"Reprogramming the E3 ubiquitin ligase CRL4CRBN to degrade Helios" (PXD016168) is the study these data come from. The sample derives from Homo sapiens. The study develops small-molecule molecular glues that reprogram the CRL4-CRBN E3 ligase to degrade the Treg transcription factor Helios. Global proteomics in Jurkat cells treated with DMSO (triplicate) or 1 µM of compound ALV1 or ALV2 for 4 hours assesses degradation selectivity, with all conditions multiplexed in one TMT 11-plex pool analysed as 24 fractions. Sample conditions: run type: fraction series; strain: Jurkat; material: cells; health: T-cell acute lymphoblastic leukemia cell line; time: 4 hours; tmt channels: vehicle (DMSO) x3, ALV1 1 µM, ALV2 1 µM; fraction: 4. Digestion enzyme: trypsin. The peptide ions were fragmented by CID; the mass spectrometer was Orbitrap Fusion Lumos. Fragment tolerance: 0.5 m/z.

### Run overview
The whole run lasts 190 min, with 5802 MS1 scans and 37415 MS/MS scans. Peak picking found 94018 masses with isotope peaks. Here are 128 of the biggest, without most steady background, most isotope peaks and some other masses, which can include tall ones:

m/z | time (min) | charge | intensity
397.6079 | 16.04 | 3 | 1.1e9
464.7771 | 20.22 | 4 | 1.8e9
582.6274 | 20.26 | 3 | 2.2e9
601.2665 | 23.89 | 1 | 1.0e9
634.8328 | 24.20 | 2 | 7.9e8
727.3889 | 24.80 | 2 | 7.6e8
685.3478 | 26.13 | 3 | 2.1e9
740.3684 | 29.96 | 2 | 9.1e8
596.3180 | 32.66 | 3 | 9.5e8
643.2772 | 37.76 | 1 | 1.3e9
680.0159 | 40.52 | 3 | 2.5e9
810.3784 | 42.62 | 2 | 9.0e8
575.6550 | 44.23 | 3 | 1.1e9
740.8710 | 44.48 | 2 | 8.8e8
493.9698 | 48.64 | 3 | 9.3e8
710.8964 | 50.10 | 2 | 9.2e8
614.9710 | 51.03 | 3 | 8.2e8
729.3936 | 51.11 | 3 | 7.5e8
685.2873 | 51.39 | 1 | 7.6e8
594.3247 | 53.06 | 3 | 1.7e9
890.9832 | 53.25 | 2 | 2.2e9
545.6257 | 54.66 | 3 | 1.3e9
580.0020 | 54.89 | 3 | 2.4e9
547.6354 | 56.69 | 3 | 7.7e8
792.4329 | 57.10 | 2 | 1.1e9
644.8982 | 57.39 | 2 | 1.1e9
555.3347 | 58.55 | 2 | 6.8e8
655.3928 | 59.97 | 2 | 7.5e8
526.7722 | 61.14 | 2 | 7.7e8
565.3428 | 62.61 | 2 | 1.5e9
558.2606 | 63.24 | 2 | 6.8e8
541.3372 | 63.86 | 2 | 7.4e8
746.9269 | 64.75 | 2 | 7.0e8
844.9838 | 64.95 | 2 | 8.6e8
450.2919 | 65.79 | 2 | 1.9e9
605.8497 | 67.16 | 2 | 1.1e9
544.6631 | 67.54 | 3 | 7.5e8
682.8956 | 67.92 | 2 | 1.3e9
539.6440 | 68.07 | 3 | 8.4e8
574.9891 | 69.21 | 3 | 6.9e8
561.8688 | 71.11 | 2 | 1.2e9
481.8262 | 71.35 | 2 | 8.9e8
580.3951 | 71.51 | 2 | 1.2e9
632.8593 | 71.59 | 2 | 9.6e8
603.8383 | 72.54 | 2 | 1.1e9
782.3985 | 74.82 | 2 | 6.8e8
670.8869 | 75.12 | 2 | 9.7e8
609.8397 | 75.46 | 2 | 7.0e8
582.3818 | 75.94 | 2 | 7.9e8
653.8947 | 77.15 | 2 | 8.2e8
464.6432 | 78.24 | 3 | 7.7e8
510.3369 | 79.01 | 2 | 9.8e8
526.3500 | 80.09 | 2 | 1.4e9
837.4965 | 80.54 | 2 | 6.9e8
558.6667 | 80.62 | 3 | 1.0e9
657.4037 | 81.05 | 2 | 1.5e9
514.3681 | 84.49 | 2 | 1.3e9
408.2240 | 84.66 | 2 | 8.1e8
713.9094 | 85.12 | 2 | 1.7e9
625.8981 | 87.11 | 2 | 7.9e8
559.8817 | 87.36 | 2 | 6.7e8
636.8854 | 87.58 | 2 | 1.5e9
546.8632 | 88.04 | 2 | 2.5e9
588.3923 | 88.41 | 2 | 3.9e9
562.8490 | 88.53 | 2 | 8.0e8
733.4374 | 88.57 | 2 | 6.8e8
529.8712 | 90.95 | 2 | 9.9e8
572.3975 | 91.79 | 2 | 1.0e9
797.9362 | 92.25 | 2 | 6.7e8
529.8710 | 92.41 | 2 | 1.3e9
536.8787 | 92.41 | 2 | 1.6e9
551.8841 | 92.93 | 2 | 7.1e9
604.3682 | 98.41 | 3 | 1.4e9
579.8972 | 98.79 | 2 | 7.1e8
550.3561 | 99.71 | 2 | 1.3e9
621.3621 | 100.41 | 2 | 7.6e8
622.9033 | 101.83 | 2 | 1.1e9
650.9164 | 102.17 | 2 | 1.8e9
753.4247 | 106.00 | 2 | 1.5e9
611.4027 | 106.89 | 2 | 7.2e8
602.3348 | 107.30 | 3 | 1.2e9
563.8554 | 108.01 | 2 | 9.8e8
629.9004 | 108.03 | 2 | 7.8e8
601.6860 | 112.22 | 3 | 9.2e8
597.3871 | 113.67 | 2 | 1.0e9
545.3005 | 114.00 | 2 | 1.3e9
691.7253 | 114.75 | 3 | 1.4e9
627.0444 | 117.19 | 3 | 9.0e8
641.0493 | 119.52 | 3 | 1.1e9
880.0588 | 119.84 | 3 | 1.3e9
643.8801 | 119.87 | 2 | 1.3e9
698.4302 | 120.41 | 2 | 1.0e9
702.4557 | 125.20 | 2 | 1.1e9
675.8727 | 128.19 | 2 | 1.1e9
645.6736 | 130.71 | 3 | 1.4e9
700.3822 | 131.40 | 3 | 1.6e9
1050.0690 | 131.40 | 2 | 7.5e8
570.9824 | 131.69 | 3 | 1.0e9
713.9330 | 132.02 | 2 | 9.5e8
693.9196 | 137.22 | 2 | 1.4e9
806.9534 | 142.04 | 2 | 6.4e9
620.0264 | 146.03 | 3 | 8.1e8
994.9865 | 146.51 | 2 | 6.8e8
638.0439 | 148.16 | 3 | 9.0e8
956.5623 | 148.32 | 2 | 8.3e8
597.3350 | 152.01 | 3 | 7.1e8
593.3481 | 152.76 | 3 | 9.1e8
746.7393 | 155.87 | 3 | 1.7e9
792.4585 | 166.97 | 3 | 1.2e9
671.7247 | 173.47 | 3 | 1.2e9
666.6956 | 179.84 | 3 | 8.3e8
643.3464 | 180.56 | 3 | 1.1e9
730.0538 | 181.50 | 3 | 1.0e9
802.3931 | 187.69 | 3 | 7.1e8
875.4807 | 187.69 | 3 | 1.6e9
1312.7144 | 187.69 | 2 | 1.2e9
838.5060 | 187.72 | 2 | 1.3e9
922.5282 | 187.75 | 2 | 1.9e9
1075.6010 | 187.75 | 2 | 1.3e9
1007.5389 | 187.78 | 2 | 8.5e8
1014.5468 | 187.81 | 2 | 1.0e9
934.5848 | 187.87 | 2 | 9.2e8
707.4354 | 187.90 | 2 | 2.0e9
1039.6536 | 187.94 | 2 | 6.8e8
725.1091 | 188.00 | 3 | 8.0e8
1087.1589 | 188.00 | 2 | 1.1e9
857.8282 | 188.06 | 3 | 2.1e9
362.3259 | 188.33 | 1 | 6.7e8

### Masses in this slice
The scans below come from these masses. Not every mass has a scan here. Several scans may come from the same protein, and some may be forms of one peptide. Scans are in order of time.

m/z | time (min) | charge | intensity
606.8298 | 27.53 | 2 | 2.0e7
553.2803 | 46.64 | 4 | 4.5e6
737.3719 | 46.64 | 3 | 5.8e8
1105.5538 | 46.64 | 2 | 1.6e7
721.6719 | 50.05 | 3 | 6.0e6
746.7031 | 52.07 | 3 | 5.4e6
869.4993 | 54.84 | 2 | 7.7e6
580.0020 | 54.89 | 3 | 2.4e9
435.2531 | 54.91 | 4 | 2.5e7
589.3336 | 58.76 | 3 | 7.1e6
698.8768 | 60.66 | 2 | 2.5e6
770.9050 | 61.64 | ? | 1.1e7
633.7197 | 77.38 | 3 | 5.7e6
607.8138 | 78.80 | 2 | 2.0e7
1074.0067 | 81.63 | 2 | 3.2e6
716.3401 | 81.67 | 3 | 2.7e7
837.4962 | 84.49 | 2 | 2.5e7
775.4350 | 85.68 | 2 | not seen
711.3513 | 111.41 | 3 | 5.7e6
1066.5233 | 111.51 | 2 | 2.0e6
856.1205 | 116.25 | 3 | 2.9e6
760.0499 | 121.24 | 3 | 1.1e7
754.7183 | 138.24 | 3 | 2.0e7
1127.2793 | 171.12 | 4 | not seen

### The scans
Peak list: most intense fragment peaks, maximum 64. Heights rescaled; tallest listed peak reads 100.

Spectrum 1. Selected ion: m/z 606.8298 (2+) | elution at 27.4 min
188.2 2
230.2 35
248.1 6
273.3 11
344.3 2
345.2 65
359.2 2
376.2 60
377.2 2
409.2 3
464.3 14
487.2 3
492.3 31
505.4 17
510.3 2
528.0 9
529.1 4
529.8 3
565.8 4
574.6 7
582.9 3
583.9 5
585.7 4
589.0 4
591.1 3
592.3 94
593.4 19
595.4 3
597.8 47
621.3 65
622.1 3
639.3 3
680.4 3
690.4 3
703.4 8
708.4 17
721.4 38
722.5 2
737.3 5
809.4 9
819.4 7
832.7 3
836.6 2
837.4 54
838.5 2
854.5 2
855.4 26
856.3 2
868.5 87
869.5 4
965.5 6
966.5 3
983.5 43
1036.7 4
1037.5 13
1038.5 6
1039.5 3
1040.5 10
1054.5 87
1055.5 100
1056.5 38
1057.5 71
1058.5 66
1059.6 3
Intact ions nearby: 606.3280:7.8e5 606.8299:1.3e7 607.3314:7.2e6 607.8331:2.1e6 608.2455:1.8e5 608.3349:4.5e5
Fragment ions: no assignments
Peptide: no peptide assigned

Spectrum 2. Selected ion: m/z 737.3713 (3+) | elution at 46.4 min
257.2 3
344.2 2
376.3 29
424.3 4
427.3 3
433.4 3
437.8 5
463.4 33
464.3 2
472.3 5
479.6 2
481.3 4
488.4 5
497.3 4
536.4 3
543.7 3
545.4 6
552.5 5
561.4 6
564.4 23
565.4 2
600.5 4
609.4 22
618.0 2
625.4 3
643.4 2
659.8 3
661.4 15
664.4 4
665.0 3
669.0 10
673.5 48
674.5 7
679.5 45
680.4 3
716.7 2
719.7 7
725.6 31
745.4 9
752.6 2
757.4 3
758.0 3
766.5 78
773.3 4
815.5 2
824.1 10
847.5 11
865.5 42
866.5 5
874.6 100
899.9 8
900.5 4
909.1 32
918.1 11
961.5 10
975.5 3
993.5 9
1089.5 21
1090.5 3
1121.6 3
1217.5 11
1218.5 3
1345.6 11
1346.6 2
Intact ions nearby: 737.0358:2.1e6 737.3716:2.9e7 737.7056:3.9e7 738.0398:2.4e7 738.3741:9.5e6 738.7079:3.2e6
Fragment ions: 376.3 (y1), 463.4 (y2), 564.4 (y3), 679.5 (y4), 865.5 (y5), 433.4 (y5^2), 993.5 (y6), 497.3 (y6^2), 1121.6 (y7), 561.4 (y7^2), 625.4 (y8^2), 669.0 (y9^2), 545.4 (b3), 745.4 (b5), 961.5 (b7), 481.3 (b7^2), 1089.5 (b8), 1217.5 (b9), 609.4 (b9^2), 1345.6 (b10), 673.5 (b10^2), 766.5 (b11^2), 824.1 (b12^2), 918.1 (b14^2), 661.4 (y4-H2O), 847.5 (y5-H2O), 975.5 (y6-H2O), 472.3 (b7-H2O^2), 536.4 (b8-H2O^2), 664.4 (b10-H2O^2), 757.4 (b11-H2O^2), 909.1 (b14-H2O^2), 874.6 (b13^2 or b6), 464.3 (y2 13C), 565.4 (y3 13C), 680.4 (y4 13C), 866.5 (y5 13C), 1090.5 (b8 13C), 1218.5 (b9 13C), 1346.6 (b10 13C)
Peptide: [TMT6plex]-VSEEAESQQQWDTSK[TMT6plex], probability 0.99
Source protein: Spectrin beta chain, non-erythrocytic 1 (SPTBN1, Q01082)

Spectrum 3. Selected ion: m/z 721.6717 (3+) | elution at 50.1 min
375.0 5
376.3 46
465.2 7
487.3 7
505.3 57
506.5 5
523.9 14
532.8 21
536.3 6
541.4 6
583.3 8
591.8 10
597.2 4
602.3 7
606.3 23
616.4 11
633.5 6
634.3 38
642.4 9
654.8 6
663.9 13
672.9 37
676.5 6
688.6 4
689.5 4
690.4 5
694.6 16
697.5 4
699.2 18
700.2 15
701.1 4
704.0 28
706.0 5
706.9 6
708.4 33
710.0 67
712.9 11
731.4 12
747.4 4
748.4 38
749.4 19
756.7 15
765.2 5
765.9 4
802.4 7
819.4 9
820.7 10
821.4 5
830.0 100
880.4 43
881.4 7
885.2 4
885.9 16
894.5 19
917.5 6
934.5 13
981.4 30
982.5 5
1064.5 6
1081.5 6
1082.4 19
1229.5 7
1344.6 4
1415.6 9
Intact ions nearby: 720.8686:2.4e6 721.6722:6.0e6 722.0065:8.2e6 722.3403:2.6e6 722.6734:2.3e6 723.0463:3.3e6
Fragment ions: 376.3 (y1), 505.3 (y2), 634.3 (y3), 748.4 (y4), 819.4 (y5), 934.5 (y6), 1081.5 (y7), 541.4 (y7^2), 591.8 (y8^2), 642.4 (y9^2), 602.3 (b3), 880.4 (b5), 981.4 (b6), 1082.4 (b7), 1229.5 (b8), 1344.6 (b9), 672.9 (b9^2), 1415.6 (b10), 830.0 (b12^2), 616.4 (y3-H2O), 802.4 (y5-NH3), 917.5 (y6-NH3), 606.3 (b8-H2O^2), 663.9 (b9-H2O^2), 820.7 (b12-H2O^2), 731.4 (b4-H2O or y4-NH3), 894.5 (b13^2 or y13-H2O^2), 506.5 (y2 13C), 881.4 (b5 13C), 982.5 (b6 13C)
Peptide: [TMT6plex]-QEDFMTTM[Oxidation]DANEEK[TMT6plex], probability 0.99
Source protein: Spectrin beta chain, non-erythrocytic 1 (SPTBN1, Q01082)

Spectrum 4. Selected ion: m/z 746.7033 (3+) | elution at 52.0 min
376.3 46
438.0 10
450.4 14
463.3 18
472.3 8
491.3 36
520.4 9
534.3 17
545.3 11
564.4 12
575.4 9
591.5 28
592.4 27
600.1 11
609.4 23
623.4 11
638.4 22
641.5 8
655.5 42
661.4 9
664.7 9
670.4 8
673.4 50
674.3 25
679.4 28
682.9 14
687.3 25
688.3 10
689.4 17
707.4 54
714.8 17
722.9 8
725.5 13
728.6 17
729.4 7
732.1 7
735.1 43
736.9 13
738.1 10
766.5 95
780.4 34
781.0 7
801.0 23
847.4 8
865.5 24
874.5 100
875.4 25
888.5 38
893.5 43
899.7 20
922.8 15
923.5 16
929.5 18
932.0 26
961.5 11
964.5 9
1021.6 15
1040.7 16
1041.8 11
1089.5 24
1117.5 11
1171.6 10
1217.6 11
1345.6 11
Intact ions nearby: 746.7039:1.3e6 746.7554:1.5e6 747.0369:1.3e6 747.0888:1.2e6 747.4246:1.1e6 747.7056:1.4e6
Relative to scan 2, this peptide measures about 28.00 Da heavier. Shared peaks include that scan's b8, b9, b9^2, b10, b10^2, b11^2, y1 and y2. Shifted by that mass, divided by the ion's charge: that scan's b14^2 to 932.0, y3 to 592.4, y4 to 707.4, y5 to 893.5, y6 to 1021.6.
Fragment ions: 376.3 (y1), 463.3 (y2), 592.4 (y3), 707.4 (y4), 893.5 (y5), 1021.6 (y6), 682.9 (y9^2), 847.4 (y12^2), 874.5 (b6), 961.5 (b7), 1089.5 (b8), 1217.6 (b9), 609.4 (b9^2), 1345.6 (b10), 673.4 (b10^2), 766.5 (b11^2), 888.5 (b13^2), 932.0 (b14^2), 689.4 (y4-H2O), 472.3 (b7-H2O^2), 545.3 (b3 or b8^2), 575.4 (y7^2 or y3-NH3), 875.4 (b6 13C)
Peptide: [TMT6plex]-VSEEAESQQQWDT[Formyl]SK[TMT6plex], probability 0.55; else [TMT6plex]-VSEEAESQQQWDTS[Formyl]K[TMT6plex], probability 0.30; else anything else, probability 0.15
Too few site-determining ions to place the modification firmly.
Source protein: Spectrin beta chain, non-erythrocytic 1 (SPTBN1, Q01082)

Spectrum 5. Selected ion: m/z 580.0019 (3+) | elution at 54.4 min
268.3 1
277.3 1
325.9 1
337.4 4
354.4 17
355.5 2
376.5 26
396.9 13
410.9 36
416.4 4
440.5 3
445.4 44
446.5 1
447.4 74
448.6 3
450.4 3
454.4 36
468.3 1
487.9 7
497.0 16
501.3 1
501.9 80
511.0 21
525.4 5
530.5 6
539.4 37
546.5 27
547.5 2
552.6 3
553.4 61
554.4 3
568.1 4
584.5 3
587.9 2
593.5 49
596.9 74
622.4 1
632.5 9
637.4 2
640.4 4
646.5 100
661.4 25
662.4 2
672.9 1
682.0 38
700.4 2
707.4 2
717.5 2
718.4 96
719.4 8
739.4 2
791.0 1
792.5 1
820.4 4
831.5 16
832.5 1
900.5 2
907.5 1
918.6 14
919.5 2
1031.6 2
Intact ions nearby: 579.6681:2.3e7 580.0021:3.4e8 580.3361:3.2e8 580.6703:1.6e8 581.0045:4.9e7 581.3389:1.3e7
Fragment ions: 376.5 (y1), 447.4 (y2), 546.5 (y3), 661.4 (y4), 718.4 (y5), 831.5 (y6), 918.6 (y7), 1031.6 (y8), 593.5 (y10^2), 553.4 (b3), 354.4 (b5^2), 820.4 (b6), 410.9 (b6^2), 454.4 (b7^2), 511.0 (b8^2), 539.4 (b9^2), 596.9 (b10^2), 646.5 (b11^2), 682.0 (b12^2), 700.4 (y5-H2O), 584.5 (y10-H2O^2), 632.5 (b4-H2O), 445.4 (b7-H2O^2), 501.9 (b8-H2O^2), 530.5 (b9-H2O^2), 587.9 (b10-H2O^2), 637.4 (b11-H2O^2), 525.4 (a3), 448.6 (y2 13C), 547.5 (y3 13C), 554.4 (b3 13C), 662.4 (y4 13C), 719.4 (y5 13C), 832.5 (y6 13C), 919.5 (y7 13C)
Peptide: [TMT6plex]-GEHPGLSIGDVAK[TMT6plex], probability 0.99
Source protein: High mobility group protein B1 (HMGB1, P09429) (or a close relative)

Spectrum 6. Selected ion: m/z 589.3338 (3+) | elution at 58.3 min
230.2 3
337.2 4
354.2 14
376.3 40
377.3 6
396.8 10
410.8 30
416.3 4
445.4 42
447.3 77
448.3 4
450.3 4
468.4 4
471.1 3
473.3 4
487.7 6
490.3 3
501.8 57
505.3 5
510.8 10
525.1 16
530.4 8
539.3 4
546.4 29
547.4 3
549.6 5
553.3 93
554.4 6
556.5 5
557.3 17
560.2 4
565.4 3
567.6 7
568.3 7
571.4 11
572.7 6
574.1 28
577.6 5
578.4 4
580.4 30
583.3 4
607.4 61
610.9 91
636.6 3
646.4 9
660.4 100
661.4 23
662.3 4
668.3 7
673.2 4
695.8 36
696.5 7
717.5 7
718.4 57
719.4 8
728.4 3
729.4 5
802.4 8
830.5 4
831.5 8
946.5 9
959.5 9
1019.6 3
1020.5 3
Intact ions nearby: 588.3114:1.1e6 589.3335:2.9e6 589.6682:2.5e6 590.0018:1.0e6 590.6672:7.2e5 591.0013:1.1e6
Against scan 5, the neutral mass is about 28.00 Da heavier. Recurring here: scan 5's b5^2, b6^2, y1, y2, y3, y4, y5 and y6. Moved by the same mass, divided by the ion's charge: that scan's b7^2 to 468.4, b8^2 to 525.1, b10^2 to 610.9, b11^2 to 660.4, b12^2 to 695.8.
Fragment ions: 376.3 (y1), 447.3 (y2), 546.4 (y3), 661.4 (y4), 718.4 (y5), 831.5 (y6), 946.5 (y7), 530.4 (y8^2), 607.4 (y10^2), 354.2 (b5^2), 410.8 (b6^2), 468.4 (b7^2), 525.1 (b8^2), 610.9 (b10^2), 660.4 (b11^2), 695.8 (b12^2), 802.4 (b6-H2O), 553.3 (b3 or b9^2), 377.3 (y1 13C), 448.3 (y2 13C), 547.4 (y3 13C), 662.3 (y4 13C), 719.4 (y5 13C)
Peptide: [TMT6plex]-GEHPGLS[Formyl]IGDVAK[TMT6plex], probability 0.90
Source protein: High mobility group protein B1 (HMGB1, P09429) (or a close relative)

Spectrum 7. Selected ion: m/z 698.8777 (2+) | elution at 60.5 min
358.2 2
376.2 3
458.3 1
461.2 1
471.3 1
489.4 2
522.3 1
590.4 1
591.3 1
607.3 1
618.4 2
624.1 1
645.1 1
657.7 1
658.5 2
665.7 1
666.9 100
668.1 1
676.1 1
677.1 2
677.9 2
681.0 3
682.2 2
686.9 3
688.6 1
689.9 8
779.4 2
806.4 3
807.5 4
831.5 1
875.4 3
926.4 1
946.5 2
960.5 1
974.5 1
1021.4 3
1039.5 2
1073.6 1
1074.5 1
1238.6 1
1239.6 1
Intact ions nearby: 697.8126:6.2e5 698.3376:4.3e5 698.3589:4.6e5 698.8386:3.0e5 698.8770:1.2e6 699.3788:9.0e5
Fragment ions: 618.4 (b3), 875.4 (b5), 1021.4 (y8-H2O), 689.9 (precursor-H2O^2)
Peptide: [TMT6plex]-QLFQEVM[Oxidation]TR, probability 0.90
Source protein: Nuclear receptor coactivator 1 (NCOA1, Q15788)

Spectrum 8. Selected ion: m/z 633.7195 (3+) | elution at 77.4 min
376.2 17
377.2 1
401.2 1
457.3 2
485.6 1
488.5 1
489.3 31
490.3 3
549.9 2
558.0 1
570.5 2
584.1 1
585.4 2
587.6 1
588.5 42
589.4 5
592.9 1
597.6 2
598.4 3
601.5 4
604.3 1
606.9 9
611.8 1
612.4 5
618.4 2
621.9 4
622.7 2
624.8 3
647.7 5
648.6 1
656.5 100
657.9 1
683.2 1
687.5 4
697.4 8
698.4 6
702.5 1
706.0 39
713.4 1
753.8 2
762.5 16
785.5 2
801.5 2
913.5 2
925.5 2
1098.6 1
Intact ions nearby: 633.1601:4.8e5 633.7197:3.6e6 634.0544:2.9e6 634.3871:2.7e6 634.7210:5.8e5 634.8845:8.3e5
Fragment ions: 376.2 (y1), 489.3 (y2), 588.5 (y3), 687.5 (y4), 601.5 (y9^2), 457.3 (b2), 606.9 (b9^2), 656.5 (b10^2), 706.0 (b11^2), 697.4 (b11-H2O^2 or b11-NH3^2), 762.5 (b12^2 or y12-H2O^2), 377.2 (y1 13C), 490.3 (y2 13C), 589.4 (y3 13C)
Peptide: [TMT6plex]-QVQLSQGQNVVIK[TMT6plex], probability 0.99
Source protein: Zinc finger CCCH domain-containing protein 3 (ZC3H3, Q8IXZ2)

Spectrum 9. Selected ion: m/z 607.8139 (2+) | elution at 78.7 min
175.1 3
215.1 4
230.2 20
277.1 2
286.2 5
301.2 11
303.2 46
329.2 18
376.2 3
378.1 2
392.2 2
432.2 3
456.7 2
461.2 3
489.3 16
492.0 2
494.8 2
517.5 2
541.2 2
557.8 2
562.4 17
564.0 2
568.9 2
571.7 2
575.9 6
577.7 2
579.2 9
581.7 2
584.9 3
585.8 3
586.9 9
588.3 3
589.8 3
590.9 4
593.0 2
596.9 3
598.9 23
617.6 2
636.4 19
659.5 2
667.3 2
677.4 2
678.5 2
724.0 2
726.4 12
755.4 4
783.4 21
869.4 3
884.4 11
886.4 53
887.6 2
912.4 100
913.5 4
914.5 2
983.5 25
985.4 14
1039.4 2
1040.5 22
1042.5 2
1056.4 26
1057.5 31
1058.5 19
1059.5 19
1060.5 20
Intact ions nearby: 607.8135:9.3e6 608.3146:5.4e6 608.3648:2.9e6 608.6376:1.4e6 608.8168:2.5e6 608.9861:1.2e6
Fragment ions: 175.1 (y1), 303.2 (y3), 432.2 (y4), 579.2 (y5), 726.4 (y6), 886.4 (y7), 329.2 (b1), 489.3 (b2), 636.4 (b3), 783.4 (b4), 912.4 (b5), 983.5 (b6), 1040.5 (b7), 215.1 (y2-NH3), 286.2 (y3-NH3), 562.4 (y5-NH3), 869.4 (y7-NH3), 301.2 (a1), 461.2 (a2), 755.4 (a4), 884.4 (a5), 598.9 (precursor-H2O^2), 913.5 (b5 13C)
Peptide: [TMT6plex]-VC[Carbamidomethyl]FFEAGR, probability 0.99
Source protein: Dual E2 ubiquitin-conjugating enzyme/E3 ubiquitin-protein ligase BIRC6 (BIRC6, Q9NR09)

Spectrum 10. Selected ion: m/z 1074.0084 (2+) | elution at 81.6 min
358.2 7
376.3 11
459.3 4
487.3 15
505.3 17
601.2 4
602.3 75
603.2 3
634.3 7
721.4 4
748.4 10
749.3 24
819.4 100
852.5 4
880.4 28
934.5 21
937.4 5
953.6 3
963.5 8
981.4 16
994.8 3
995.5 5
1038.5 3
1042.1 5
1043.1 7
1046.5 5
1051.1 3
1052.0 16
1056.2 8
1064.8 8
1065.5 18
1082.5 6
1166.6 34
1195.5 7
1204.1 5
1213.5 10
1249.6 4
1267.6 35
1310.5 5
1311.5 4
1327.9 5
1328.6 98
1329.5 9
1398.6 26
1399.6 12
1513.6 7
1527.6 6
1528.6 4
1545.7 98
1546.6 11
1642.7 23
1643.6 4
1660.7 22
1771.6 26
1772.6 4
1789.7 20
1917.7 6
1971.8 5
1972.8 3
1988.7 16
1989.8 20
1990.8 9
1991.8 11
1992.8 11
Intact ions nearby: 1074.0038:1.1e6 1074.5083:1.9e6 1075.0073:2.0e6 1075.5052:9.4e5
Against scan 3, the neutral mass is about 15.99 Da lighter. Recurring here: that scan's b6, b7, y1, y2, y3, y4, y5 and y6. Shifted by that mass: scan 3's b8 to 1213.5, b9 to 1328.6.
Fragment ions: 376.3 (y1), 505.3 (y2), 634.3 (y3), 748.4 (y4), 819.4 (y5), 934.5 (y6), 1166.6 (y8), 1267.6 (y9), 1398.6 (y10), 1545.7 (y11), 1660.7 (y12), 1789.7 (y13), 358.2 (b1), 487.3 (b2), 602.3 (b3), 749.3 (b4), 880.4 (b5), 981.4 (b6), 1082.5 (b7), 1213.5 (b8), 1328.6 (b9), 1513.6 (b11), 1642.7 (b12), 1771.6 (b13), 1249.6 (y9-H2O), 1527.6 (y11-H2O), 963.5 (b6-H2O), 1195.5 (b8-H2O), 1310.5 (b9-H2O), 459.3 (a2), 721.4 (a4), 852.5 (a5), 953.6 (a6), 1064.8 (precursor-H2O^2), 603.2 (b3 13C), 1329.5 (b9 13C), 1546.6 (y11 13C), 1772.6 (b13 13C)
Peptide: [TMT6plex]-QEDFMTTMDANEEK[TMT6plex], probability 0.99
Source protein: Spectrin beta chain, non-erythrocytic 1 (SPTBN1, Q01082)

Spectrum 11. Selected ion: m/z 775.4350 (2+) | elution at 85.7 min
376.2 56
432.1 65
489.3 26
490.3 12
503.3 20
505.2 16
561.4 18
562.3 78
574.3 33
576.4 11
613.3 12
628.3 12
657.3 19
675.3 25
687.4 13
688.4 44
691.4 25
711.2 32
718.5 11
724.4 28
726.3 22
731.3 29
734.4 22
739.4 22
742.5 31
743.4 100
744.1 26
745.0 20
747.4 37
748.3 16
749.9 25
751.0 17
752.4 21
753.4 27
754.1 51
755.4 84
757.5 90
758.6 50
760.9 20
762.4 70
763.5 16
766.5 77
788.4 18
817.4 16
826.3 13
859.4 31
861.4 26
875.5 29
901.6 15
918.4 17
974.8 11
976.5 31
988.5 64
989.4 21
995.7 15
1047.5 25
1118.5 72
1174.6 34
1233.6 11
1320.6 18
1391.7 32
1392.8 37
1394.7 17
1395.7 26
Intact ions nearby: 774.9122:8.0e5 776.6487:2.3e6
Fragment ions: 376.2 (y1), 562.3 (y2), 691.4 (y3), 762.4 (y4), 875.5 (y5), 976.5 (y6), 1047.5 (y7), 1118.5 (y8), 1233.6 (y9), 432.1 (b2), 503.3 (b3), 574.3 (b4), 675.3 (b5), 788.4 (b6), 859.4 (b7), 988.5 (b8), 1174.6 (b9), 657.3 (b5-H2O), 766.5 (precursor-H2O^2), 763.5 (y4 13C), 989.4 (b8 13C)
Peptide: [TMT6plex]-SDAATIAEWK[TMT6plex], probability 0.99
Source protein: Spectrin beta chain, non-erythrocytic 1 (SPTBN1, Q01082)

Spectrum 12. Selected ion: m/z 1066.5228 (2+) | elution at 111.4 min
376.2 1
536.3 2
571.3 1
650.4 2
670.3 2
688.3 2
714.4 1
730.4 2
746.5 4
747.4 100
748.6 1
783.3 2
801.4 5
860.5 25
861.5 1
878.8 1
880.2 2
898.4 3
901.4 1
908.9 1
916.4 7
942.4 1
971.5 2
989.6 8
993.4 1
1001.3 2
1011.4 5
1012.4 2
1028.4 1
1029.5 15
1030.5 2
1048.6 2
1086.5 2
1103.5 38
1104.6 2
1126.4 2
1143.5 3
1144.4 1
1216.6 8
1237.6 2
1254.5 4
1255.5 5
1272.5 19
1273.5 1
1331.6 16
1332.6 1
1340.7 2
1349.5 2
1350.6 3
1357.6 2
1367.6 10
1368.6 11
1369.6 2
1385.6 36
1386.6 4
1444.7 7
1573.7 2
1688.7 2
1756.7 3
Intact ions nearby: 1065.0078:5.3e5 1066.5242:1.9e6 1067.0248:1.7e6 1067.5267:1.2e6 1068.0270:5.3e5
Fragment ions: 376.2 (y1), 536.3 (y2), 747.4 (y4), 860.5 (y5), 989.6 (y6), 1103.5 (y7), 1216.6 (y8), 1331.6 (y9), 1444.7 (y10), 1573.7 (y11), 801.4 (b7), 916.4 (b8), 1029.5 (b9), 1143.5 (b10), 1272.5 (b11), 1385.6 (b12), 1756.7 (b15), 898.4 (b8-H2O), 1011.4 (b9-H2O), 1126.4 (b10-NH3), 1254.5 (b11-H2O), 1255.5 (b11-NH3), 1367.6 (b12-H2O), 1368.6 (b12-NH3), 748.6 (y4 13C), 861.5 (y5 13C), 1030.5 (b9 13C), 1104.6 (y7 13C), 1144.4 (b10 13C), 1273.5 (b11 13C), 1332.6 (y9 13C), 1369.6 (b12-NH3 13C), 1386.6 (b12 13C)
Peptide: SDLQDELDINELPNC[Carbamidomethyl]K[TMT6plex], probability 0.99
Source protein: Serine/threonine-protein phosphatase 4 regulatory subunit 1 (PPP4R1, Q8TF05)

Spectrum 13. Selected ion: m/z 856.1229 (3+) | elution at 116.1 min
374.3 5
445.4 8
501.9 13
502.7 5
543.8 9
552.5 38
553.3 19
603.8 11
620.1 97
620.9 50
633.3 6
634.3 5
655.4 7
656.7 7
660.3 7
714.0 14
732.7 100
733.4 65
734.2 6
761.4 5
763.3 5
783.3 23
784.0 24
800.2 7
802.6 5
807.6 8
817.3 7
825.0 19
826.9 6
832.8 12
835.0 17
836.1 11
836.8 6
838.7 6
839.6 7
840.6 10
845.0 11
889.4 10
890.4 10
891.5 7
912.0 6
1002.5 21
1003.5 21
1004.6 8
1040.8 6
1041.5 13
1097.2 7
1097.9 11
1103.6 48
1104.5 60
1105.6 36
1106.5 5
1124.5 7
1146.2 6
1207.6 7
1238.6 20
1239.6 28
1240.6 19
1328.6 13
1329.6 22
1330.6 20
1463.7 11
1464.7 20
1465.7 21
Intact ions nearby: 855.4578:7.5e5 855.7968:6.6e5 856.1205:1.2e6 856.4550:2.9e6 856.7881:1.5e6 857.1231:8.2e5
Fragment ions: 817.3 (y7), 1238.6 (y11), 620.1 (y11^2), 1463.7 (y13), 732.7 (y13^2), 783.3 (y14^2), 839.6 (y15^2), 633.3 (b4), 761.4 (b5), 889.4 (b6), 445.4 (b6^2), 1002.5 (b7), 501.9 (b7^2), 1103.6 (b8), 552.5 (b8^2), 1328.6 (b10), 1040.8 (b17^2), 733.4 (a5)
Peptide: [TMT6plex]-SGMQQQITPQPPLNAQMLAQR, probability 0.90
Source protein: Nuclear receptor coactivator 1 (NCOA1, Q15788)

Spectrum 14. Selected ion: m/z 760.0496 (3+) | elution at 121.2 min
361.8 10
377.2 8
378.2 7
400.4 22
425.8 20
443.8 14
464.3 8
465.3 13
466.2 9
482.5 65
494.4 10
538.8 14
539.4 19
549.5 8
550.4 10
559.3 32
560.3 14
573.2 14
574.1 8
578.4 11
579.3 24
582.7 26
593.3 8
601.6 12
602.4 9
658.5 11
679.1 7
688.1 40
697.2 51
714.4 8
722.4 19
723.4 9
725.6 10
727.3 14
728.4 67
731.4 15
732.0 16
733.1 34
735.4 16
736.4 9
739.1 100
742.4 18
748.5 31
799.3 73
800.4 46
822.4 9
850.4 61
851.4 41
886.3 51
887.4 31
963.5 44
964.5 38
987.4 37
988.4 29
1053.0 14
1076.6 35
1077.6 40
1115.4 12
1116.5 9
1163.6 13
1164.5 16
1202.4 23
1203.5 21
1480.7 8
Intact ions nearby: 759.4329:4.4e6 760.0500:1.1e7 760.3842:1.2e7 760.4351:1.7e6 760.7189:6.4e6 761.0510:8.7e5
Fragment ions: 573.2 (y4), 799.3 (y6), 400.4 (y6^2), 886.3 (y7), 443.8 (y7^2), 987.4 (y8), 494.4 (y8^2), 1115.4 (y9), 1202.4 (y10), 601.6 (y10^2), 658.5 (y11^2), 559.3 (b3), 722.4 (b4), 361.8 (b4^2), 850.4 (b5), 425.8 (b5^2), 963.5 (b6), 1076.6 (b7), 538.8 (b7^2), 1163.6 (b8), 582.7 (b8^2), 697.2 (b10^2), 549.5 (y9-H2O^2), 688.1 (b10-H2O^2), 731.4 (b11-H2O^2), 560.3 (b3 13C), 723.4 (b4 13C), 800.4 (y6 13C), 851.4 (b5 13C), 887.4 (y7 13C), 988.4 (y8 13C), 1116.5 (y9 13C), 1203.5 (y10 13C)
Peptide: [TMT6plex]-ESLYQLLSQTSPENM[Oxidation]HR, probability 0.99
Source protein: [F-actin]-monooxygenase MICAL1 (MICAL1, Q8TDZ2)

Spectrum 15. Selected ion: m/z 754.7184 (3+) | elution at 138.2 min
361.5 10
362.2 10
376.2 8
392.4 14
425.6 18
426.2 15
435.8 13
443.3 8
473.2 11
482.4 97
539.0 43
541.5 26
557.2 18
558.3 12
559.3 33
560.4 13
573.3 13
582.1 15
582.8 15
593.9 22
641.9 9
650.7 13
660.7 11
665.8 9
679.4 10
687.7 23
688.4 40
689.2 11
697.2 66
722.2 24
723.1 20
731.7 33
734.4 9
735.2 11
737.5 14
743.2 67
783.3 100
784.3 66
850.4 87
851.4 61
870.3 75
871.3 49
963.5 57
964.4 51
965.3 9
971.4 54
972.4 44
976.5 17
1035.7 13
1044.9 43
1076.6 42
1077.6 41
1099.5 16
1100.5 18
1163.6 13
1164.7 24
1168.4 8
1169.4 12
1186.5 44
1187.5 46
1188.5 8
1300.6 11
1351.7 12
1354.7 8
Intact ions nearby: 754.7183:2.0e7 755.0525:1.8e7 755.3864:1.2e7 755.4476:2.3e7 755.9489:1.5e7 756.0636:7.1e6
Compared with scan 14, the neutral mass is about 15.99 Da lighter. Shared peaks include that scan's b3, b4, b5, b6, b7, b8, b8^2 and b10^2. Shifted by that mass, divided by the ion's charge: scan 14's y4 to 557.2, y6 to 783.3, y6^2 to 392.4, y7 to 870.3, y7^2 to 435.8.
Fragment ions: 443.3 (y3), 557.2 (y4), 783.3 (y6), 392.4 (y6^2), 870.3 (y7), 435.8 (y7^2), 971.4 (y8), 1099.5 (y9), 1186.5 (y10), 593.9 (y10^2), 650.7 (y11^2), 559.3 (b3), 722.2 (b4), 850.4 (b5), 963.5 (b6), 1076.6 (b7), 1163.6 (b8), 582.8 (b8^2), 697.2 (b10^2), 976.5 (b15^2), 1044.9 (b16^2), 1169.4 (y10-NH3), 573.3 (b8-H2O^2), 1035.7 (b16-H2O^2), 560.4 (b3 13C), 851.4 (b5 13C), 871.3 (y7 13C)
Peptide: [TMT6plex]-ESLYQLLSQTSPENMHR, probability 0.99
Source protein: [F-actin]-monooxygenase MICAL1 (MICAL1, Q8TDZ2)

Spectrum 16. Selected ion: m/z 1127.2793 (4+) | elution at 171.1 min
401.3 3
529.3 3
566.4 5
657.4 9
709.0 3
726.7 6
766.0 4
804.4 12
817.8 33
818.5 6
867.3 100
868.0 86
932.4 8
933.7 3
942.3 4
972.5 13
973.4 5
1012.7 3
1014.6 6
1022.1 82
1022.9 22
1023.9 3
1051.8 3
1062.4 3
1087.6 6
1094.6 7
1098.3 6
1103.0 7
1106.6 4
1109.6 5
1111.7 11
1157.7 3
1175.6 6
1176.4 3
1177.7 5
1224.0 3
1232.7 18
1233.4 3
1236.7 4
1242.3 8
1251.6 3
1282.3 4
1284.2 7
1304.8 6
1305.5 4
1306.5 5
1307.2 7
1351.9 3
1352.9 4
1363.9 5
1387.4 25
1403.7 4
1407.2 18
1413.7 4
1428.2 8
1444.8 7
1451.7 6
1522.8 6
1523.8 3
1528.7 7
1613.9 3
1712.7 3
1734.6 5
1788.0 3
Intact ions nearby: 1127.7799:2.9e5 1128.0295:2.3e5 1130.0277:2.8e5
Fragment ions: 401.3 (y3), 529.3 (y4), 657.4 (y5), 804.4 (y6), 932.4 (y7), 1175.6 (y9), 1304.8 (y10), 1451.7 (y11), 1522.8 (y12), 1232.7 (y20^2), 1282.3 (y21^2), 1387.4 (y23^2), 566.4 (b8^2), 817.8 (b13^2), 867.3 (b14^2), 972.5 (b16^2), 1022.1 (b17^2), 1177.7 (b20^2), 1242.3 (b21^2), 1306.5 (b22^2), 1428.2 (b24^2), 1788.0 (b30^2), 1523.8 (y12 13C)
Peptide: [TMT6plex]-AADDREEDGC[Carbamidomethyl]SQAVPLVPLTEENEEAM[Oxidation]ENEQFQQLLR, probability 0.99
Source protein: Protein timeless homolog (TIMELESS, Q9UNS1)

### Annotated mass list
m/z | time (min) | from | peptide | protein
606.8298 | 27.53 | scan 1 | unassigned | -
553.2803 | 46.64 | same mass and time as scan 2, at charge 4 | [TMT6plex]-VSEEAESQQQWDTSK[TMT6plex] | SPTBN1
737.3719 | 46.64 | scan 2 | [TMT6plex]-VSEEAESQQQWDTSK[TMT6plex] | SPTBN1
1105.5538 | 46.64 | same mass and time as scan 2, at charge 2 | [TMT6plex]-VSEEAESQQQWDTSK[TMT6plex] | SPTBN1
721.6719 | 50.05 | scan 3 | [TMT6plex]-QEDFMTTM[Oxidation]DANEEK[TMT6plex] | SPTBN1
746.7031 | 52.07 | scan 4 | [TMT6plex]-VSEEAESQQQWDT[Formyl]SK[TMT6plex] (site uncertain) | SPTBN1
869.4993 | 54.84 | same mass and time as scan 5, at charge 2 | [TMT6plex]-GEHPGLSIGDVAK[TMT6plex] | HMGB1 (or a close relative)
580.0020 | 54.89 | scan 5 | [TMT6plex]-GEHPGLSIGDVAK[TMT6plex] | HMGB1 (or a close relative)
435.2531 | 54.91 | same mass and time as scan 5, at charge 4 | [TMT6plex]-GEHPGLSIGDVAK[TMT6plex] | HMGB1 (or a close relative)
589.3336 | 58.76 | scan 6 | [TMT6plex]-GEHPGLS[Formyl]IGDVAK[TMT6plex] | HMGB1 (or a close relative)
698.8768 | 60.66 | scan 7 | [TMT6plex]-QLFQEVM[Oxidation]TR | NCOA1
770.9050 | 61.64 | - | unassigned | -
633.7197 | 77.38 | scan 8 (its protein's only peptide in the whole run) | [TMT6plex]-QVQLSQGQNVVIK[TMT6plex] | ZC3H3 (rests on one peptide)
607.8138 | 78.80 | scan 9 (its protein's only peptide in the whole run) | [TMT6plex]-VC[Carbamidomethyl]FFEAGR | BIRC6 (rests on one peptide)
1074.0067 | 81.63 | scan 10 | [TMT6plex]-QEDFMTTMDANEEK[TMT6plex] | SPTBN1
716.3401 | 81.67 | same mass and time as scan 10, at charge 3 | [TMT6plex]-QEDFMTTMDANEEK[TMT6plex] | SPTBN1
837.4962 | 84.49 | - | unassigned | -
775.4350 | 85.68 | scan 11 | [TMT6plex]-SDAATIAEWK[TMT6plex] | SPTBN1
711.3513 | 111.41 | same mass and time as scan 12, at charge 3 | SDLQDELDINELPNC[Carbamidomethyl]K[TMT6plex] | PPP4R1
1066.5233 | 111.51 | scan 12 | SDLQDELDINELPNC[Carbamidomethyl]K[TMT6plex] | PPP4R1
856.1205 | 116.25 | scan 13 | [TMT6plex]-SGMQQQITPQPPLNAQMLAQR | NCOA1
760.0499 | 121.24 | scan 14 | [TMT6plex]-ESLYQLLSQTSPENM[Oxidation]HR | MICAL1
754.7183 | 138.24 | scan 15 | [TMT6plex]-ESLYQLLSQTSPENMHR | MICAL1
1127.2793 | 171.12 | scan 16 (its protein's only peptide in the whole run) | [TMT6plex]-AADDREEDGC[Carbamidomethyl]SQAVPLVPLTEENEEAM[Oxidation]ENEQFQQLLR | TIMELESS (rests on one peptide)

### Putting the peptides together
- Scans 2, 3, 4, 10 and 11: 3 peptides of Spectrin beta chain, non-erythrocytic 1 (SPTBN1, Q01082). These scans cover residues 1211-1224, 1771-1780 and 2109-2123 of its 2364 residues.
- Scans 7 and 13: 2 peptides of Nuclear receptor coactivator 1 (NCOA1, Q15788). These scans cover residues 312-320 and 1092-1112 of its 1441 residues.